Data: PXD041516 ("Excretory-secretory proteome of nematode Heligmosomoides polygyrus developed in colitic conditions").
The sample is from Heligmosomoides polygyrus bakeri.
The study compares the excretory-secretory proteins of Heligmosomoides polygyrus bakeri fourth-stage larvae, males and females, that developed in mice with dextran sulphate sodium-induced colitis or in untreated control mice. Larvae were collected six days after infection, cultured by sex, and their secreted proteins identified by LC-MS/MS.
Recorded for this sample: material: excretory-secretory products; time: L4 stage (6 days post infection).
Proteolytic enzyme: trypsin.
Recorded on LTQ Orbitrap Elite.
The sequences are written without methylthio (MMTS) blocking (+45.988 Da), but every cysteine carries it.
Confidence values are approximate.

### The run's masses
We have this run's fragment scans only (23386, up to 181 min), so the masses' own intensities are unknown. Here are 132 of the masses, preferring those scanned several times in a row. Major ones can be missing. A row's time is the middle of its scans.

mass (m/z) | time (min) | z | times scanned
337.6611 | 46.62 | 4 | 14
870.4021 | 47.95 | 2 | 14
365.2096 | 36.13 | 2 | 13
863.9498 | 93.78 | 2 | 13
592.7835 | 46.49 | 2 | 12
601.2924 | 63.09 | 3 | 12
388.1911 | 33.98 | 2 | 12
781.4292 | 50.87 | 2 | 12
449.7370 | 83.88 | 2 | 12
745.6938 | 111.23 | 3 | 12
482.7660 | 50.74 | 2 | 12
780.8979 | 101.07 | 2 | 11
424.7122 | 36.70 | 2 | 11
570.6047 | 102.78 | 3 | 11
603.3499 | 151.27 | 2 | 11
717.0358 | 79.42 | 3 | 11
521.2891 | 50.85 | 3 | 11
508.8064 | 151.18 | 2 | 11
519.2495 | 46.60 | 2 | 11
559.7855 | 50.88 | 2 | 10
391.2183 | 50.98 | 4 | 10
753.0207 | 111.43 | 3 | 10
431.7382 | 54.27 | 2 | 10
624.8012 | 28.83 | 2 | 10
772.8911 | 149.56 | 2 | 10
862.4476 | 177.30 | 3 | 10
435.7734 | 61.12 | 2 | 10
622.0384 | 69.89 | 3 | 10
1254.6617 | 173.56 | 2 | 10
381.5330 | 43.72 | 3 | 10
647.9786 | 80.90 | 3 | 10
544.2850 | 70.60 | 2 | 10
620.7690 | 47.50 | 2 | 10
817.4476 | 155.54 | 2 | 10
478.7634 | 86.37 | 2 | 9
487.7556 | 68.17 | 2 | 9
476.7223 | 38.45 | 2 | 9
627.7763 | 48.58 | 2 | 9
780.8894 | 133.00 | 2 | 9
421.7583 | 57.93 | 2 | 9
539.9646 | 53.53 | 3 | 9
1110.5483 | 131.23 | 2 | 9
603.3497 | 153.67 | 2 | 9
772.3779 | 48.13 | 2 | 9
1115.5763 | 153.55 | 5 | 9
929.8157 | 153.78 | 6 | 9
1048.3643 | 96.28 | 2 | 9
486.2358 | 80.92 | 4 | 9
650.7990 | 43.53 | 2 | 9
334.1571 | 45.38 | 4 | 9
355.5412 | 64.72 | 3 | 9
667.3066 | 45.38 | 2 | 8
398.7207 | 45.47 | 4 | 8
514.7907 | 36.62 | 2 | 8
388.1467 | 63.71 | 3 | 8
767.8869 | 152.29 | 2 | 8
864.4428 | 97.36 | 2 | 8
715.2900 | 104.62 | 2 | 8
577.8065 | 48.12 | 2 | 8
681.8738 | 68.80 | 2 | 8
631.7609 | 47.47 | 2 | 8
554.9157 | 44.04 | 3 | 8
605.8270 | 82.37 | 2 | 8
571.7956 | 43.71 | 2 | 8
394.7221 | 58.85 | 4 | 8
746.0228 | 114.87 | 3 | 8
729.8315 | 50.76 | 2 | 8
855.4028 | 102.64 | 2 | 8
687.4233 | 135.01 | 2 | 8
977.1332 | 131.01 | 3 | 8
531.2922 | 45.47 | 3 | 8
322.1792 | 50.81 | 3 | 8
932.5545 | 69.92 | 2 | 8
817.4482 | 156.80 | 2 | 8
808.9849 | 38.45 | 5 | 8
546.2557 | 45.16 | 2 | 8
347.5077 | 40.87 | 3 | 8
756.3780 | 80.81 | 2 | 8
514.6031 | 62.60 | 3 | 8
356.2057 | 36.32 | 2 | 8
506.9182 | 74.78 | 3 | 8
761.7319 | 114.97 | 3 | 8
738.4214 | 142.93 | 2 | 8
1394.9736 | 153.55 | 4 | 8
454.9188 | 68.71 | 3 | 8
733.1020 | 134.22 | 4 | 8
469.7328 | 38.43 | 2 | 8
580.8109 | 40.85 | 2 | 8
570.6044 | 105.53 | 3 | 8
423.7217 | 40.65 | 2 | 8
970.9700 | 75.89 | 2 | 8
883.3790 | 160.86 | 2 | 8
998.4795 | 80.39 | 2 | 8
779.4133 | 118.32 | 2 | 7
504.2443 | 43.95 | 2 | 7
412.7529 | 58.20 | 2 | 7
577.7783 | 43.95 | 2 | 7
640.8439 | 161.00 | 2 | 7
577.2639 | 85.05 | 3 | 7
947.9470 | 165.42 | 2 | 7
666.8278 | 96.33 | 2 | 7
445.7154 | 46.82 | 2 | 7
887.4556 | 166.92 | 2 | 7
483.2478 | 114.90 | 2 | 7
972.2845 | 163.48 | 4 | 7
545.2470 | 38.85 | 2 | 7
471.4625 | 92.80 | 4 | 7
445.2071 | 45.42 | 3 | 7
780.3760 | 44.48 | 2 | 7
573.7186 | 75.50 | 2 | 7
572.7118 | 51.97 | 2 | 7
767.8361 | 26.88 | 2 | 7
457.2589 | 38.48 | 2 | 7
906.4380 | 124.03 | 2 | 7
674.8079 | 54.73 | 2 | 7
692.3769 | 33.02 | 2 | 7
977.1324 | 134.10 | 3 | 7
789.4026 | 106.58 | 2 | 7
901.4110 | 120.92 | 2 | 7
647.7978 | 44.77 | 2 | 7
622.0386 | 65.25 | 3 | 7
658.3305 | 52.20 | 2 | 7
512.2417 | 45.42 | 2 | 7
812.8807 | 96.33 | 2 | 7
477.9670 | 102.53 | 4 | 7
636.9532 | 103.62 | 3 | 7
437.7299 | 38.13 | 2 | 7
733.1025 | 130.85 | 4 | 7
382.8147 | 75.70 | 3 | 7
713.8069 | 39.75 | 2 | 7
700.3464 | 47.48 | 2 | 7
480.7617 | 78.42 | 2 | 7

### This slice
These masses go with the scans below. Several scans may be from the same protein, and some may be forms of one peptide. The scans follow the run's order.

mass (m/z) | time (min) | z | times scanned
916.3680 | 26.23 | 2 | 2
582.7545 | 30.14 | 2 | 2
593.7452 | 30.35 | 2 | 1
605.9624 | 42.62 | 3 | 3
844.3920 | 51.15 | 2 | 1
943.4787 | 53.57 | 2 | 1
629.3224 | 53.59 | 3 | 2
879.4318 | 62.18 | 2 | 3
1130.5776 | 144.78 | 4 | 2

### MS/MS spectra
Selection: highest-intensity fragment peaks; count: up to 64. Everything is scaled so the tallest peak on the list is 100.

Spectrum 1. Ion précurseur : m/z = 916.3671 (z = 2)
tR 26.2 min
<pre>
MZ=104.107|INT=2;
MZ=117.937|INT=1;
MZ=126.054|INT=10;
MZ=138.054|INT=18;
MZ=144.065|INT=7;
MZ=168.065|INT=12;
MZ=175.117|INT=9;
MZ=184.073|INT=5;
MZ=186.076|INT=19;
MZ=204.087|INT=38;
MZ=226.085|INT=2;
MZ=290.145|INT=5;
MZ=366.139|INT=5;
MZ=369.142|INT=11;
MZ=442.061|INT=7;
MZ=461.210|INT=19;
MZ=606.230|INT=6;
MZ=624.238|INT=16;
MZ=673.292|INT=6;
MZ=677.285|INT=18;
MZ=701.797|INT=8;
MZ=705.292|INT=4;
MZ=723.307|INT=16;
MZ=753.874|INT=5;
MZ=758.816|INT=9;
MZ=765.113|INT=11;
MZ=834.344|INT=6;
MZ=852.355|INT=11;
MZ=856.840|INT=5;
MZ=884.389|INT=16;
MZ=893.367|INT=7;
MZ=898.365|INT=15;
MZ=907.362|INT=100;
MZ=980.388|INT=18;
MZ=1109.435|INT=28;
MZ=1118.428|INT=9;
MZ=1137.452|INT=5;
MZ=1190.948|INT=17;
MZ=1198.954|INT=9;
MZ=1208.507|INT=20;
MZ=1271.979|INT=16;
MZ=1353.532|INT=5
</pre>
Possible identities: {"EGENGHVESTDTN[Deamidated]GNDR": "98%"}
Source protein: Prothymosin alpha-like (HPBE_LOCUS20788, A0A183GEM2)
Identified fragments:
m/z 175.117: y1
m/z 290.145: y2
m/z 461.210: y4
m/z 677.285: y6
m/z 893.367: y8
m/z 980.388: y9
m/z 1109.435: y10
m/z 1208.507: y11
m/z 673.292: y12^2
m/z 701.797: y13^2
m/z 758.816: y14^2
m/z 624.238: b6
m/z 723.307: b7
m/z 852.355: b8
m/z 606.230: b6-18
m/z 705.292: b7-18
m/z 834.344: b8-18
m/z 1137.452: b11-18
m/z 1353.532: b13-18
m/z 907.362: p-18^2

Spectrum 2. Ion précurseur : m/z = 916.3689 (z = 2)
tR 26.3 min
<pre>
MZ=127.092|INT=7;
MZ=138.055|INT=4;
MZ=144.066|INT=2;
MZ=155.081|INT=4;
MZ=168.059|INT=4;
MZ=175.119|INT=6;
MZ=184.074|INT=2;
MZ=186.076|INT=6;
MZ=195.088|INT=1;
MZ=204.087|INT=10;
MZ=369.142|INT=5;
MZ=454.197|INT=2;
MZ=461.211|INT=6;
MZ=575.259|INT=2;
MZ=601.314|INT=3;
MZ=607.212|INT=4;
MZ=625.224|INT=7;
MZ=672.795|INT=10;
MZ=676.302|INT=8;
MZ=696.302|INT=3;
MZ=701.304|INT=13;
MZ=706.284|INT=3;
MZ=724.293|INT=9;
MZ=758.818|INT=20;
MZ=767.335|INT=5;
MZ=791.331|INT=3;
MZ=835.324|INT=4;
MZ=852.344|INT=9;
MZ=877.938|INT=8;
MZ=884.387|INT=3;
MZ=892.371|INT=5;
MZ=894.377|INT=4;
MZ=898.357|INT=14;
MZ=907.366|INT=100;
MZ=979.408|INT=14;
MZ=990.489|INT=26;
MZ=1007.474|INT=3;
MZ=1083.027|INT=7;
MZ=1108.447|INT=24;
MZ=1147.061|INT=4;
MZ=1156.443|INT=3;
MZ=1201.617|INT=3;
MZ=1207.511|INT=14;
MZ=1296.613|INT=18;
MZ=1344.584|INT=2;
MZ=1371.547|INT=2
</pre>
Same precursor as scan 1 and at about the same time. A modification may sit on another residue here, which would move the fragments between the two sites. Recurring here: scan 1's y1, y4 and y14^2.
Possible identities: {"EGEN[Deamidated]GHVESTDTNGNDR": "99%"}
Source protein: Prothymosin alpha-like (HPBE_LOCUS20788, A0A183GEM2)
Identified fragments:
m/z 175.119: y1
m/z 461.211: y4
m/z 575.259: y5
m/z 676.302: y6
m/z 791.331: y7
m/z 892.371: y8
m/z 979.408: y9
m/z 1108.447: y10
m/z 1207.511: y11
m/z 1344.584: y12
m/z 672.795: y12^2
m/z 701.304: y13^2
m/z 758.818: y14^2
m/z 625.224: b6
m/z 724.293: b7
m/z 1156.443: b11
m/z 1371.547: b13
m/z 607.212: b6-18
m/z 706.284: b7-18
m/z 835.324: b8-18
m/z 907.366: p-18^2
m/z 195.088: internal GH

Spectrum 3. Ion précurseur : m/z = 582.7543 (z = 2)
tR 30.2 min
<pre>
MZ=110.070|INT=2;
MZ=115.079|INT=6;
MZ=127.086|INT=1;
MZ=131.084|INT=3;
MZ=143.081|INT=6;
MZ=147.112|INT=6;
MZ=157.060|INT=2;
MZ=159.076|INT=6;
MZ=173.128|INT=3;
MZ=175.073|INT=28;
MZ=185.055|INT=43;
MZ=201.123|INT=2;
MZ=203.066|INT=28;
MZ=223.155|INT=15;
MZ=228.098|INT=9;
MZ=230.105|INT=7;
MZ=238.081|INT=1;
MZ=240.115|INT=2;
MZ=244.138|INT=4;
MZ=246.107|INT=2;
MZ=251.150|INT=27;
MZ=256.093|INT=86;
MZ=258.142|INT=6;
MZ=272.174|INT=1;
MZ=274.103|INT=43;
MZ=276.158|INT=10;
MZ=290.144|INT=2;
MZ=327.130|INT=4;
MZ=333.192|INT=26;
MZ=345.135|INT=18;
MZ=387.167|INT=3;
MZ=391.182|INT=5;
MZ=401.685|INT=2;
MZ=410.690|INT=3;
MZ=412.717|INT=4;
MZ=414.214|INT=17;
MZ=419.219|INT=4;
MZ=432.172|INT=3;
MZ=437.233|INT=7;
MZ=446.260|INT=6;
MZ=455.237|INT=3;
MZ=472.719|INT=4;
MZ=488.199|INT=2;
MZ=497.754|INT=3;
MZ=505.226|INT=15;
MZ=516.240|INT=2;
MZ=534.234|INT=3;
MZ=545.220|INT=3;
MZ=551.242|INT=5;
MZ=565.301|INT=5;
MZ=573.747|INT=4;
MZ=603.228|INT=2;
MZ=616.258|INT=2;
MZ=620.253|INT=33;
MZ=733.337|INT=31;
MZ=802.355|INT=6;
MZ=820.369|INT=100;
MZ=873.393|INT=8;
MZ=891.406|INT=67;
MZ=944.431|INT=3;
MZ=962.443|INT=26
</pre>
Possible identities: {"DSAASLDNDEK": "99%"}
Source protein: Prothymosin alpha-like (HPBE_LOCUS20788, A0A183GEM2)
Identified fragments:
m/z 147.112: y1
m/z 276.158: y2
m/z 391.182: y3
m/z 505.226: y4
m/z 620.253: y5
m/z 733.337: y6
m/z 820.369: y7
m/z 410.690: y7^2
m/z 891.406: y8
m/z 962.443: y9
m/z 203.066: b2
m/z 274.103: b3
m/z 432.172: b5
m/z 258.142: y2-18
m/z 488.199: y4-17
m/z 603.228: y5-17
m/z 802.355: y7-18
m/z 401.685: y7-18^2
m/z 873.393: y8-18
m/z 944.431: y9-18
m/z 472.719: y9-18^2
m/z 516.240: y10-18^2
m/z 185.055: b2-18
m/z 256.093: b3-18
m/z 327.130: b4-18
m/z 175.073: a2
m/z 246.107: a3
m/z 573.747: p-18^2
m/z 143.081: internal AA
m/z 159.076: internal SA
m/z 173.128: internal SL-28
m/z 201.123: internal SL

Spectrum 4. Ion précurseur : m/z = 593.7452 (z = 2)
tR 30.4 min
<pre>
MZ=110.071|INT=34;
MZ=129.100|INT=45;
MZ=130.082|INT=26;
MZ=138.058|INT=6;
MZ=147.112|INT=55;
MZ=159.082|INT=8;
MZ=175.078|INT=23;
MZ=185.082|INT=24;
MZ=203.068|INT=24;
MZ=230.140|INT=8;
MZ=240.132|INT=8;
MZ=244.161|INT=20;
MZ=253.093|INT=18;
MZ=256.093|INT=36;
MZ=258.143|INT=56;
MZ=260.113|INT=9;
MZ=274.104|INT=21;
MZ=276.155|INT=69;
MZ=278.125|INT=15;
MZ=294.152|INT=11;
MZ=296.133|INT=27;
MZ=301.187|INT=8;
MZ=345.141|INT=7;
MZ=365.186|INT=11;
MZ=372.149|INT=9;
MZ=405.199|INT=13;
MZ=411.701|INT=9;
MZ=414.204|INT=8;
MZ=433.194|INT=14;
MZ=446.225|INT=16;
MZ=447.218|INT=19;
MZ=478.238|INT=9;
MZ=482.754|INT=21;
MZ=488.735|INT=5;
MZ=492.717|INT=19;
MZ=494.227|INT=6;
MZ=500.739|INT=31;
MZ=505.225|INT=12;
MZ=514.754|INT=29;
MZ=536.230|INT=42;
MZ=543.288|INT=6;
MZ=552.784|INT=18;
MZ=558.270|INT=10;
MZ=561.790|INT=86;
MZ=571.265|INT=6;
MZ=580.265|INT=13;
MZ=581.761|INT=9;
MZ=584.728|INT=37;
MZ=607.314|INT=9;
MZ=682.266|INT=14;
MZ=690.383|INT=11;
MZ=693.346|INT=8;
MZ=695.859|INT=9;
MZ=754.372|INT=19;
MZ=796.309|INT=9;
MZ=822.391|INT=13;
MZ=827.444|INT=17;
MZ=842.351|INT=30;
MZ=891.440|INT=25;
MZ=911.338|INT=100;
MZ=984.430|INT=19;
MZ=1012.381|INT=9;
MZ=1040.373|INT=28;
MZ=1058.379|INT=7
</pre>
Compared with scan 3, the neutral mass is about 21.98 Da heavier. Recurring here: that scan's b2, b3, y1, y2 and y4. Moved by the same mass: that scan's y7 to 842.351, y9 to 984.430.
Possible identities: {"DSAASLDNDEK, carrying a sodium ion in place of a proton (+21.982 Da) at an undetermined site": "90%"}
Source protein: Prothymosin alpha-like (HPBE_LOCUS20788, A0A183GEM2)
Identified fragments:
m/z 147.112: y1
m/z 276.155: y2
m/z 505.225: y4
m/z 842.351: y7
m/z 984.430: y9
m/z 492.717: y9^2
m/z 536.230: y10^2
m/z 203.068: b2
m/z 274.104: b3
m/z 345.141: b4
m/z 682.266: b7
m/z 796.309: b8
m/z 911.338: b9
m/z 1040.373: b10
m/z 258.143: y2-18
m/z 256.093: b3-18
m/z 1012.381: a10

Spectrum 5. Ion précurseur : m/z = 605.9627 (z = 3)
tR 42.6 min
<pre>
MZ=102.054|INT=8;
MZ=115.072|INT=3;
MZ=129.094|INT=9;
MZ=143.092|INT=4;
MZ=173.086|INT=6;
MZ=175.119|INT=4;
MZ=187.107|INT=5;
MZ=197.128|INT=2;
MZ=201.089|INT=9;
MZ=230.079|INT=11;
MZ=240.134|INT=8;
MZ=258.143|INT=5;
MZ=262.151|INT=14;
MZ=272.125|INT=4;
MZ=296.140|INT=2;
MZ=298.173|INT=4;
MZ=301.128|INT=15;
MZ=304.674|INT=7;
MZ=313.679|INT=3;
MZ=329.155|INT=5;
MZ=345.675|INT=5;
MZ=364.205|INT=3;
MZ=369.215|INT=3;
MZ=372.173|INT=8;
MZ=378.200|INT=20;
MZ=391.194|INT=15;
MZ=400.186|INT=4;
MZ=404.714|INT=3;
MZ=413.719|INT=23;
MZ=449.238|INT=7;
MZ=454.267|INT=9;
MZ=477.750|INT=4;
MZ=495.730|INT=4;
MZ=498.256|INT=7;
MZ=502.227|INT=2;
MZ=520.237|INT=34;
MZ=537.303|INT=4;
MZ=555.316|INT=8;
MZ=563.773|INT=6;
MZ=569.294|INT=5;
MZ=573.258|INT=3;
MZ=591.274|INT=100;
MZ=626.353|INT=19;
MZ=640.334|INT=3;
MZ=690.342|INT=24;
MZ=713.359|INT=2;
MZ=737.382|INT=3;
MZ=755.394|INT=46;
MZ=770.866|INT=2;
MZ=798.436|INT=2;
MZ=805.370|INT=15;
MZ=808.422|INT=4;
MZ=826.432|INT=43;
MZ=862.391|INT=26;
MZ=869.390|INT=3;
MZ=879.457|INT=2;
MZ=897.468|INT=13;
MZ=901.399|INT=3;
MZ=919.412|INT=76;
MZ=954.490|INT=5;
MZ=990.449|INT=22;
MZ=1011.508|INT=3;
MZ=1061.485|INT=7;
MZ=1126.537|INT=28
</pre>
Possible identities: {"KEPVTAEAAGGDVAEESR": "99%"}
Source protein: Prothymosin alpha-like (HPBE_LOCUS20788, A0A183GEM2)
Identified fragments:
m/z 175.119: y1
m/z 262.151: y2
m/z 391.194: y3
m/z 520.237: y4
m/z 591.274: y5
m/z 296.140: y5^2
m/z 690.342: y6
m/z 345.675: y6^2
m/z 805.370: y7
m/z 862.391: y8
m/z 919.412: y9
m/z 990.449: y10
m/z 495.730: y10^2
m/z 1061.485: y11
m/z 258.143: b2
m/z 454.267: b4
m/z 555.316: b5
m/z 626.353: b6
m/z 313.679: b6^2
m/z 755.394: b7
m/z 378.200: b7^2
m/z 826.432: b8
m/z 413.719: b8^2
m/z 897.468: b9
m/z 449.238: b9^2
m/z 954.490: b10
m/z 477.750: b10^2
m/z 1011.508: b11
m/z 1126.537: b12
m/z 563.773: b12^2
m/z 502.227: y4-18
m/z 573.258: y5-18
m/z 901.399: y9-18
m/z 770.866: y16-18^2
m/z 240.134: b2-18
m/z 537.303: b5-18
m/z 304.674: b6-18^2
m/z 737.382: b7-18
m/z 808.422: b8-18
m/z 404.714: b8-18^2
m/z 879.457: b9-18
m/z 798.436: a8
m/z 197.128: internal PV
m/z 201.089: internal AE
m/z 230.079: internal GGD
m/z 272.125: internal AEA
m/z 369.215: internal PVTA
m/z 498.256: internal PVTAE
m/z 569.294: internal PVTAEA
m/z 102.054: imm E

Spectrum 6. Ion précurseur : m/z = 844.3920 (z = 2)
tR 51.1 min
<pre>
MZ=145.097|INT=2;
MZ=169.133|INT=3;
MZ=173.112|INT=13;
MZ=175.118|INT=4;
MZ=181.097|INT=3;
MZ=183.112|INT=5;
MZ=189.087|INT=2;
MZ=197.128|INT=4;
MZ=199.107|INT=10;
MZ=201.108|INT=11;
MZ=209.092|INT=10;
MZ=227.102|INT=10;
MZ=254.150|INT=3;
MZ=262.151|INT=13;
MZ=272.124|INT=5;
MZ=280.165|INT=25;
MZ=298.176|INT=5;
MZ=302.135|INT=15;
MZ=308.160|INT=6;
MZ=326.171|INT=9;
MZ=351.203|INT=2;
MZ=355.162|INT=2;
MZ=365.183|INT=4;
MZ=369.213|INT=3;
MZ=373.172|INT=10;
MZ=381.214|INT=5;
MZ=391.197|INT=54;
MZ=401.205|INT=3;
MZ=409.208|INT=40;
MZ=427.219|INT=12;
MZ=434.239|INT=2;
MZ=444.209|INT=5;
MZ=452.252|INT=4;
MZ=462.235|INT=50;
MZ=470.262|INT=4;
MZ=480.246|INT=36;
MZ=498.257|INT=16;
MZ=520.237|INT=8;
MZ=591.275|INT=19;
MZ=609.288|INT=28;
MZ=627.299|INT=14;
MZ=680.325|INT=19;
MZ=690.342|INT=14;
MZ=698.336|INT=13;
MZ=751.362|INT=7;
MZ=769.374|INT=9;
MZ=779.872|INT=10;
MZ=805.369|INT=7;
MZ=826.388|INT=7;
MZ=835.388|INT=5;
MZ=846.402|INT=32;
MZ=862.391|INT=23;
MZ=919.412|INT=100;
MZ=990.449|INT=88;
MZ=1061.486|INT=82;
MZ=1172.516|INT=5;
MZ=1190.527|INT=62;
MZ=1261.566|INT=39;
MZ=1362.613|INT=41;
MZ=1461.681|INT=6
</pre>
Relative to scan 5, this peptide measures about 128.10 Da lighter. Shared peaks include scan 5's y4, y5, y6, y7, y8, y9, y10 and y11. Shifted by that mass: scan 5's b4 to 326.171 (b3 here), b5 to 427.219 (b4 here), b6 to 498.257 (b5 here), b7 to 627.299 (b6 here), b8 to 698.336 (b7 here).
Possible identities: {"EPVTAEAAGGDVAEESR": "99%"}
Source protein: Prothymosin alpha-like (HPBE_LOCUS20788, A0A183GEM2)
Identified fragments:
m/z 175.118: y1
m/z 262.151: y2
m/z 391.197: y3
m/z 520.237: y4
m/z 591.275: y5
m/z 690.342: y6
m/z 805.369: y7
m/z 862.391: y8
m/z 919.412: y9
m/z 990.449: y10
m/z 1061.486: y11
m/z 1190.527: y12
m/z 1261.566: y13
m/z 1362.613: y14
m/z 1461.681: y15
m/z 779.872: y16^2
m/z 227.102: b2
m/z 326.171: b3
m/z 427.219: b4
m/z 498.257: b5
m/z 627.299: b6
m/z 698.336: b7
m/z 769.374: b8
m/z 826.388: b9
m/z 1172.516: y12-18
m/z 209.092: b2-18
m/z 308.160: b3-18
m/z 409.208: b4-18
m/z 480.246: b5-18
m/z 609.288: b6-18
m/z 680.325: b7-18
m/z 751.362: b8-18
m/z 199.107: a2
m/z 298.176: a3
m/z 470.262: a5
m/z 835.388: p-18^2
m/z 169.133: internal PV-28
m/z 197.128: internal PV
m/z 272.124: internal AEA
m/z 302.135: internal TAE
m/z 369.213: internal PVTA
m/z 373.172: internal TAEA
m/z 401.205: internal VTAE

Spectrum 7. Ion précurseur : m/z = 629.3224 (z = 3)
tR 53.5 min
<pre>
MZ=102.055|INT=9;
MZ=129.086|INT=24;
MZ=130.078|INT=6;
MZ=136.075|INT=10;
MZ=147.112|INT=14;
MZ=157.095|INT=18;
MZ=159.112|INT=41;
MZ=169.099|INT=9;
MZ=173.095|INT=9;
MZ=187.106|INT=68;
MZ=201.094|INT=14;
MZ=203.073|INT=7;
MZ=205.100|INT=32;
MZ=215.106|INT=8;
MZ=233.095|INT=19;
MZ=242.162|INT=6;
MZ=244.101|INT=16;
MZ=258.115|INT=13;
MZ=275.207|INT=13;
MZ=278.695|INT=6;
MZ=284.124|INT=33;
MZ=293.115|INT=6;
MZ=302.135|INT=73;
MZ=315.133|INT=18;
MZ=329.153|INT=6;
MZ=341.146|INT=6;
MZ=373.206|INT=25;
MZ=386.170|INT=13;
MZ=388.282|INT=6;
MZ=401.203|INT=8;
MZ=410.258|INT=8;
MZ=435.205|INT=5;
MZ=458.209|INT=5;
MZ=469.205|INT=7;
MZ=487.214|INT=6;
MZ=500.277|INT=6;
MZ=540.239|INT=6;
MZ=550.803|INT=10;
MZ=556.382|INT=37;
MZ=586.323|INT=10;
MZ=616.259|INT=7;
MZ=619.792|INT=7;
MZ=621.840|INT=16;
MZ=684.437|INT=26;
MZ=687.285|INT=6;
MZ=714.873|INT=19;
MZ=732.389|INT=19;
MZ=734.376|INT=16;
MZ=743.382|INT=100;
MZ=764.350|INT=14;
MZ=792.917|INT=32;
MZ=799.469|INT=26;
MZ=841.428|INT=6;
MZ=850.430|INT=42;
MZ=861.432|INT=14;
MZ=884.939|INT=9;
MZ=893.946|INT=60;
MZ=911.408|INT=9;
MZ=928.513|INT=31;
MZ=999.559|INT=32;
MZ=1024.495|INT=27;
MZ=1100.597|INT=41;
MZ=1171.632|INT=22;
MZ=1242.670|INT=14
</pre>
Possible identities: {"VSDVGGEAATAEDGAPALKK": "99%"}
Source protein: Prothymosin alpha-like (HPBE_LOCUS20788, A0A183GEM2)
Identified fragments:
m/z 147.112: y1
m/z 275.207: y2
m/z 556.382: y5
m/z 278.695: y5^2
m/z 684.437: y7
m/z 799.469: y8
m/z 928.513: y9
m/z 999.559: y10
m/z 500.277: y10^2
m/z 1100.597: y11
m/z 550.803: y11^2
m/z 1171.632: y12
m/z 586.323: y12^2
m/z 1242.670: y13
m/z 621.840: y13^2
m/z 714.873: y15^2
m/z 743.382: y16^2
m/z 792.917: y17^2
m/z 850.430: y18^2
m/z 893.946: y19^2
m/z 187.106: b2
m/z 302.135: b3
m/z 401.203: b4
m/z 734.376: y16-18^2
m/z 841.428: y18-18^2
m/z 884.939: y19-18^2
m/z 169.099: b2-18
m/z 284.124: b3-18
m/z 861.432: b19-18^2
m/z 159.112: a2
m/z 373.206: a4
m/z 341.146: internal DGAP
m/z 102.055: imm E

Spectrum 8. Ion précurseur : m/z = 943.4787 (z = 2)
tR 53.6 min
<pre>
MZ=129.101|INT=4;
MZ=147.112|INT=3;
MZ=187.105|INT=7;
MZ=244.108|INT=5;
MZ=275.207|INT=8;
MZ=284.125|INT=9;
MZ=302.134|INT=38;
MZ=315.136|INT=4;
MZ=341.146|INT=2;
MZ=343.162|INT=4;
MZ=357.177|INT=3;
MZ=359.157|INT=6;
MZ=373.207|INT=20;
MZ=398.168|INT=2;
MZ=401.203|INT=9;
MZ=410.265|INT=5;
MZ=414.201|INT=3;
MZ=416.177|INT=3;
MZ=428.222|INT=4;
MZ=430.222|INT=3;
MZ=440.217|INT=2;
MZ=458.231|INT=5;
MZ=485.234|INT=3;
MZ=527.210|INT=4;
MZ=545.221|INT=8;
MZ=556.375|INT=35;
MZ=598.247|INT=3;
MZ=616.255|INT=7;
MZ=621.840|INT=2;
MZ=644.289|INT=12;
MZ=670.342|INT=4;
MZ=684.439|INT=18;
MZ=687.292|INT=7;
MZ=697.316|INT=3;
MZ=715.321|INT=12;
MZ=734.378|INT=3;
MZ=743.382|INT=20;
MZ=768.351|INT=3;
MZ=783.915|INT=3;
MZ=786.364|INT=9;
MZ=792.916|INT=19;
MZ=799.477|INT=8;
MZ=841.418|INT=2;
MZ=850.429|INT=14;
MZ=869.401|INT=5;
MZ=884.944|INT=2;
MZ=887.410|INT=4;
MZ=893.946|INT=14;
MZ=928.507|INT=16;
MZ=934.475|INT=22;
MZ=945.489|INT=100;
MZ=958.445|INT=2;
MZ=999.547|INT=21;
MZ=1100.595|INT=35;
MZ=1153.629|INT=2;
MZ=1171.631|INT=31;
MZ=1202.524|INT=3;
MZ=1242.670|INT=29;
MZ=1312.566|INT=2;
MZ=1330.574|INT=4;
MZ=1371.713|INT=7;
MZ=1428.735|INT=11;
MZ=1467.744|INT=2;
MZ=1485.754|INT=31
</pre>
Same neutral mass as scan 7, at another charge and at about the same time. The peaks in common include scan 7's y11, y12, y13, y13^2, y16^2, y17^2, y18^2 and y19^2.
Possible identities: {"VSDVGGEAATAEDGAPALKK": "99%"}
Source protein: Prothymosin alpha-like (HPBE_LOCUS20788, A0A183GEM2)
Identified fragments:
m/z 147.112: y1
m/z 275.207: y2
m/z 684.439: y7
m/z 928.507: y9
m/z 999.547: y10
m/z 1100.595: y11
m/z 1171.631: y12
m/z 1242.670: y13
m/z 621.840: y13^2
m/z 1371.713: y14
m/z 1428.735: y15
m/z 1485.754: y16
m/z 743.382: y16^2
m/z 792.916: y17^2
m/z 850.429: y18^2
m/z 893.946: y19^2
m/z 187.105: b2
m/z 302.134: b3
m/z 401.203: b4
m/z 644.289: b7
m/z 715.321: b8
m/z 786.364: b9
m/z 887.410: b10
m/z 958.445: b11
m/z 1202.524: b13
m/z 1330.574: b15
m/z 129.101: y1-18
m/z 1153.629: y12-18
m/z 1467.744: y16-18
m/z 734.378: y16-18^2
m/z 783.915: y17-18^2
m/z 841.418: y18-18^2
m/z 884.944: y19-18^2
m/z 284.125: b3-18
m/z 440.217: b5-18
m/z 697.316: b8-18
m/z 768.351: b9-18
m/z 869.401: b10-18
m/z 1312.566: b15-18
m/z 373.207: a4
m/z 934.475: p-18^2
m/z 341.146: internal DGAP
m/z 343.162: internal VGGE
m/z 359.157: internal SDVG

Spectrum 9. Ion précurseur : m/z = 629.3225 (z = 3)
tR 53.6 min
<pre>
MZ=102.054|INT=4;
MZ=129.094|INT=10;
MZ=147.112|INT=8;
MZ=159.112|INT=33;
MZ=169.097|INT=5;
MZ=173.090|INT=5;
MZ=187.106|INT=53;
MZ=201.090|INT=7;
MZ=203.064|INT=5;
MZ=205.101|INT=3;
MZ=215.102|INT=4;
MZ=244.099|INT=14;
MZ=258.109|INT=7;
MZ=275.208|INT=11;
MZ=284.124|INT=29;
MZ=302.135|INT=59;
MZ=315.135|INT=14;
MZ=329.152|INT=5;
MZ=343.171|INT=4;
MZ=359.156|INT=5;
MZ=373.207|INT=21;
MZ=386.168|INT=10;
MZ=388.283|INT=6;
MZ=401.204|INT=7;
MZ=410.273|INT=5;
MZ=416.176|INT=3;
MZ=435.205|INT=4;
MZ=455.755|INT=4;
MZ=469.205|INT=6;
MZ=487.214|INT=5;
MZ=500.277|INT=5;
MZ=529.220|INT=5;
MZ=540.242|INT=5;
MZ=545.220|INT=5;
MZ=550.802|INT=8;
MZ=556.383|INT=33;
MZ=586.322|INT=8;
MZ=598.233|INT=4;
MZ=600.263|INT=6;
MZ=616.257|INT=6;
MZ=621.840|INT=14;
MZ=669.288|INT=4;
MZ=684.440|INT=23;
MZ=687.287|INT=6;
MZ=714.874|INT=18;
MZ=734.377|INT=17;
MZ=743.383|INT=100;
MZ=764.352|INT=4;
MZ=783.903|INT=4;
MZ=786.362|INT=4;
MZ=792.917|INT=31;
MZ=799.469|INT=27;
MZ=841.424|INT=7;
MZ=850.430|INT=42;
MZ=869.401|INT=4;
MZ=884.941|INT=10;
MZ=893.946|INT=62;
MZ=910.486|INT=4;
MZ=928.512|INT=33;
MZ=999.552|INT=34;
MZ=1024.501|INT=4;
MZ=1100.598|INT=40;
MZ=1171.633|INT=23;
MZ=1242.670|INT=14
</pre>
The same precursor as scan 7 and at about the same time. Recurring here: scan 7's y12^2, y13, y13^2, y15^2, y16^2, y17^2, y18^2 and y19^2.
Possible identities: {"VSDVGGEAATAEDGAPALKK": "99%"}
Source protein: Prothymosin alpha-like (HPBE_LOCUS20788, A0A183GEM2)
Identified fragments:
m/z 147.112: y1
m/z 275.208: y2
m/z 556.383: y5
m/z 684.440: y7
m/z 799.469: y8
m/z 928.512: y9
m/z 999.552: y10
m/z 500.277: y10^2
m/z 1100.598: y11
m/z 550.802: y11^2
m/z 1171.633: y12
m/z 586.322: y12^2
m/z 1242.670: y13
m/z 621.840: y13^2
m/z 714.874: y15^2
m/z 743.383: y16^2
m/z 792.917: y17^2
m/z 850.430: y18^2
m/z 893.946: y19^2
m/z 187.106: b2
m/z 302.135: b3
m/z 401.204: b4
m/z 786.362: b9
m/z 455.755: y9-18^2
m/z 734.377: y16-18^2
m/z 841.424: y18-18^2
m/z 884.941: y19-18^2
m/z 169.097: b2-18
m/z 284.124: b3-18
m/z 869.401: b10-18
m/z 159.112: a2
m/z 373.207: a4
m/z 201.090: internal EA
m/z 215.102: internal DV
m/z 258.109: internal GEA
m/z 359.156: internal SDVG
m/z 102.054: imm E

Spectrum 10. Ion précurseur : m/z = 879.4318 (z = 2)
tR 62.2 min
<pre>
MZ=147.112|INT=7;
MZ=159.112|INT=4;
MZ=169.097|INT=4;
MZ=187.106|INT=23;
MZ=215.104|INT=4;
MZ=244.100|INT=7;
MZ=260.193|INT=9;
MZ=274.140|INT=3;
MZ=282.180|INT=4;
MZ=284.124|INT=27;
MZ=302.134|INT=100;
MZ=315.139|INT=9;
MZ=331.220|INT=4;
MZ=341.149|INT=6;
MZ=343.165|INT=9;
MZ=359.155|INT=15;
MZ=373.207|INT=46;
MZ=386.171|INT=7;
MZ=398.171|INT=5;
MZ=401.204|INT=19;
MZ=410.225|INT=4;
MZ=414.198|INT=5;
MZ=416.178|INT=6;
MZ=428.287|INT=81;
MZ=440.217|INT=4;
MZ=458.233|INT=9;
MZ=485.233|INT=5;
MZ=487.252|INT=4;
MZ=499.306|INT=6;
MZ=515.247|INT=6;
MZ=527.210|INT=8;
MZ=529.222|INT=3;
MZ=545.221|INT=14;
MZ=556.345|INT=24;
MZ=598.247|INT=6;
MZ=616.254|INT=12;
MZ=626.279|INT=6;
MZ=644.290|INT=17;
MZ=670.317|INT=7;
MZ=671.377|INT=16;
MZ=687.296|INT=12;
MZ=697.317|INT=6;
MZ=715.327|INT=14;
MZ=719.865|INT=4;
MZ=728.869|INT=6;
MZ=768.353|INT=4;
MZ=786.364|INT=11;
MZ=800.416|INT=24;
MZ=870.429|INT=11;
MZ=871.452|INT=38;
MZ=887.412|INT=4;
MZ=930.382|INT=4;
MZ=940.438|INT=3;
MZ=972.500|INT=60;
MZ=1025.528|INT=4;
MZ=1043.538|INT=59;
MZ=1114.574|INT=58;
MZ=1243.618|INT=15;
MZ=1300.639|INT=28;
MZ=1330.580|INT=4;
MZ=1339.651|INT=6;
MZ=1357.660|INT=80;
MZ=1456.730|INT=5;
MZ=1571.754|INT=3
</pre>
Against scan 8, this peptide measures about 128.09 Da lighter. The peaks in common include that scan's b3, b4, b7, b8, b9, b10, b15 and y1. Shifted by that mass: that scan's y7 to 556.345 (y6 here), y9 to 800.416 (y8 here), y10 to 871.452 (y9 here), y11 to 972.500 (y10 here), y12 to 1043.538 (y11 here).
Possible identities: {"VSDVGGEAATAEDGAPALK": "99%"}
Source protein: Prothymosin alpha-like (HPBE_LOCUS20788, A0A183GEM2)
Identified fragments:
m/z 147.112: y1
m/z 428.287: y4
m/z 556.345: y6
m/z 671.377: y7
m/z 800.416: y8
m/z 871.452: y9
m/z 972.500: y10
m/z 1043.538: y11
m/z 1114.574: y12
m/z 1243.618: y13
m/z 1300.639: y14
m/z 1357.660: y15
m/z 1456.730: y16
m/z 728.869: y16^2
m/z 1571.754: y17
m/z 187.106: b2
m/z 302.134: b3
m/z 401.204: b4
m/z 515.247: b6
m/z 644.290: b7
m/z 715.327: b8
m/z 786.364: b9
m/z 887.412: b10
m/z 1330.580: b15
m/z 1025.528: y11-18
m/z 1339.651: y15-18
m/z 719.865: y16-18^2
m/z 169.097: b2-18
m/z 284.124: b3-18
m/z 440.217: b5-18
m/z 626.279: b7-18
m/z 697.317: b8-18
m/z 768.353: b9-18
m/z 940.438: b11-18
m/z 159.112: a2
m/z 274.140: a3
m/z 373.207: a4
m/z 487.252: a6
m/z 870.429: p-18^2
m/z 215.104: internal DV
m/z 282.180: internal PAL
m/z 341.149: internal DGAP
m/z 343.165: internal VGGE
m/z 359.155: internal SDVG

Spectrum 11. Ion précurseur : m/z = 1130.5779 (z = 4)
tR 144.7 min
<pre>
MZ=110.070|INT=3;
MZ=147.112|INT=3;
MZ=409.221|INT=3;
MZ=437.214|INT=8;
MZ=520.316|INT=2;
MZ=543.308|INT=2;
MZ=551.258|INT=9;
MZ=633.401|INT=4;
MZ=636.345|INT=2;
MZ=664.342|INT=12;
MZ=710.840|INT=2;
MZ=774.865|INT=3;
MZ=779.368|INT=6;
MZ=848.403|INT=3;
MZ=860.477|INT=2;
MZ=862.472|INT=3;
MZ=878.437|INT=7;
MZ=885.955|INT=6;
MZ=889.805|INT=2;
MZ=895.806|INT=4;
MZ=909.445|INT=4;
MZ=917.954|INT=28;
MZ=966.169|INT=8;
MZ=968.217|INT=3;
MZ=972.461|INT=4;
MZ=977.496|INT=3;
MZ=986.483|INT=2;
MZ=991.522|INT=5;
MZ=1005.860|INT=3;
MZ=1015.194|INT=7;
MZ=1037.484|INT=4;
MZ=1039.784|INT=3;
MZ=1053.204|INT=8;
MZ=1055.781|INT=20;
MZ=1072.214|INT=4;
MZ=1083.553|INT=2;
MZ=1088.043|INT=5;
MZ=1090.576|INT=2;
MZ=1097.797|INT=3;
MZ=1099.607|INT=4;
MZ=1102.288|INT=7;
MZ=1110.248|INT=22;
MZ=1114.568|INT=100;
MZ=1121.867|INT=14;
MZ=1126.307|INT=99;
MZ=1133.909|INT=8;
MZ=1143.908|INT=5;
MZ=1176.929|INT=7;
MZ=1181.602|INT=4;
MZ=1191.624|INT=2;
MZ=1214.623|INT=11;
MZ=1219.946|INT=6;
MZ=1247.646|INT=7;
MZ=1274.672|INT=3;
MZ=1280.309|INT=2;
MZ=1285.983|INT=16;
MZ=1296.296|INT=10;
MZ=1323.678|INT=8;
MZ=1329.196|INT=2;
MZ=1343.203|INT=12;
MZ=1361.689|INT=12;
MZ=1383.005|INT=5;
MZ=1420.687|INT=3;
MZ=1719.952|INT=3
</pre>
Possible identities: no confident match

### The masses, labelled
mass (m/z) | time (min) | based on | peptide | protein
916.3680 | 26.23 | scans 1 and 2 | EGEN[Deamidated]GHVESTDTNGNDR | Prothymosin alpha-like (A0A183GEM2)
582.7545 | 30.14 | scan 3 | DSAASLDNDEK | Prothymosin alpha-like (A0A183GEM2)
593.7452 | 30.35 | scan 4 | DSAASLDNDEK, carrying a sodium ion in place of a proton (+21.982 Da) at an undetermined site | Prothymosin alpha-like (A0A183GEM2)
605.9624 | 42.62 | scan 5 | KEPVTAEAAGGDVAEESR | Prothymosin alpha-like (A0A183GEM2)
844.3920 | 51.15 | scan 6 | EPVTAEAAGGDVAEESR | Prothymosin alpha-like (A0A183GEM2)
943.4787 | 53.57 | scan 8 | VSDVGGEAATAEDGAPALKK | Prothymosin alpha-like (A0A183GEM2)
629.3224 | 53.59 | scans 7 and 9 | VSDVGGEAATAEDGAPALKK | Prothymosin alpha-like (A0A183GEM2)
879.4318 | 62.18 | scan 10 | VSDVGGEAATAEDGAPALK | Prothymosin alpha-like (A0A183GEM2)
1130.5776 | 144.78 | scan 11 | no label | -

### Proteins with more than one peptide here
- Scans 1, 2, 3, 4, 5, 6, 7, 8, 9 and 10: 6 peptides of Prothymosin alpha-like (HPBE_LOCUS20788, A0A183GEM2). These scans cover residues 16-44, 82-98 and 101-120 of its 160 residues.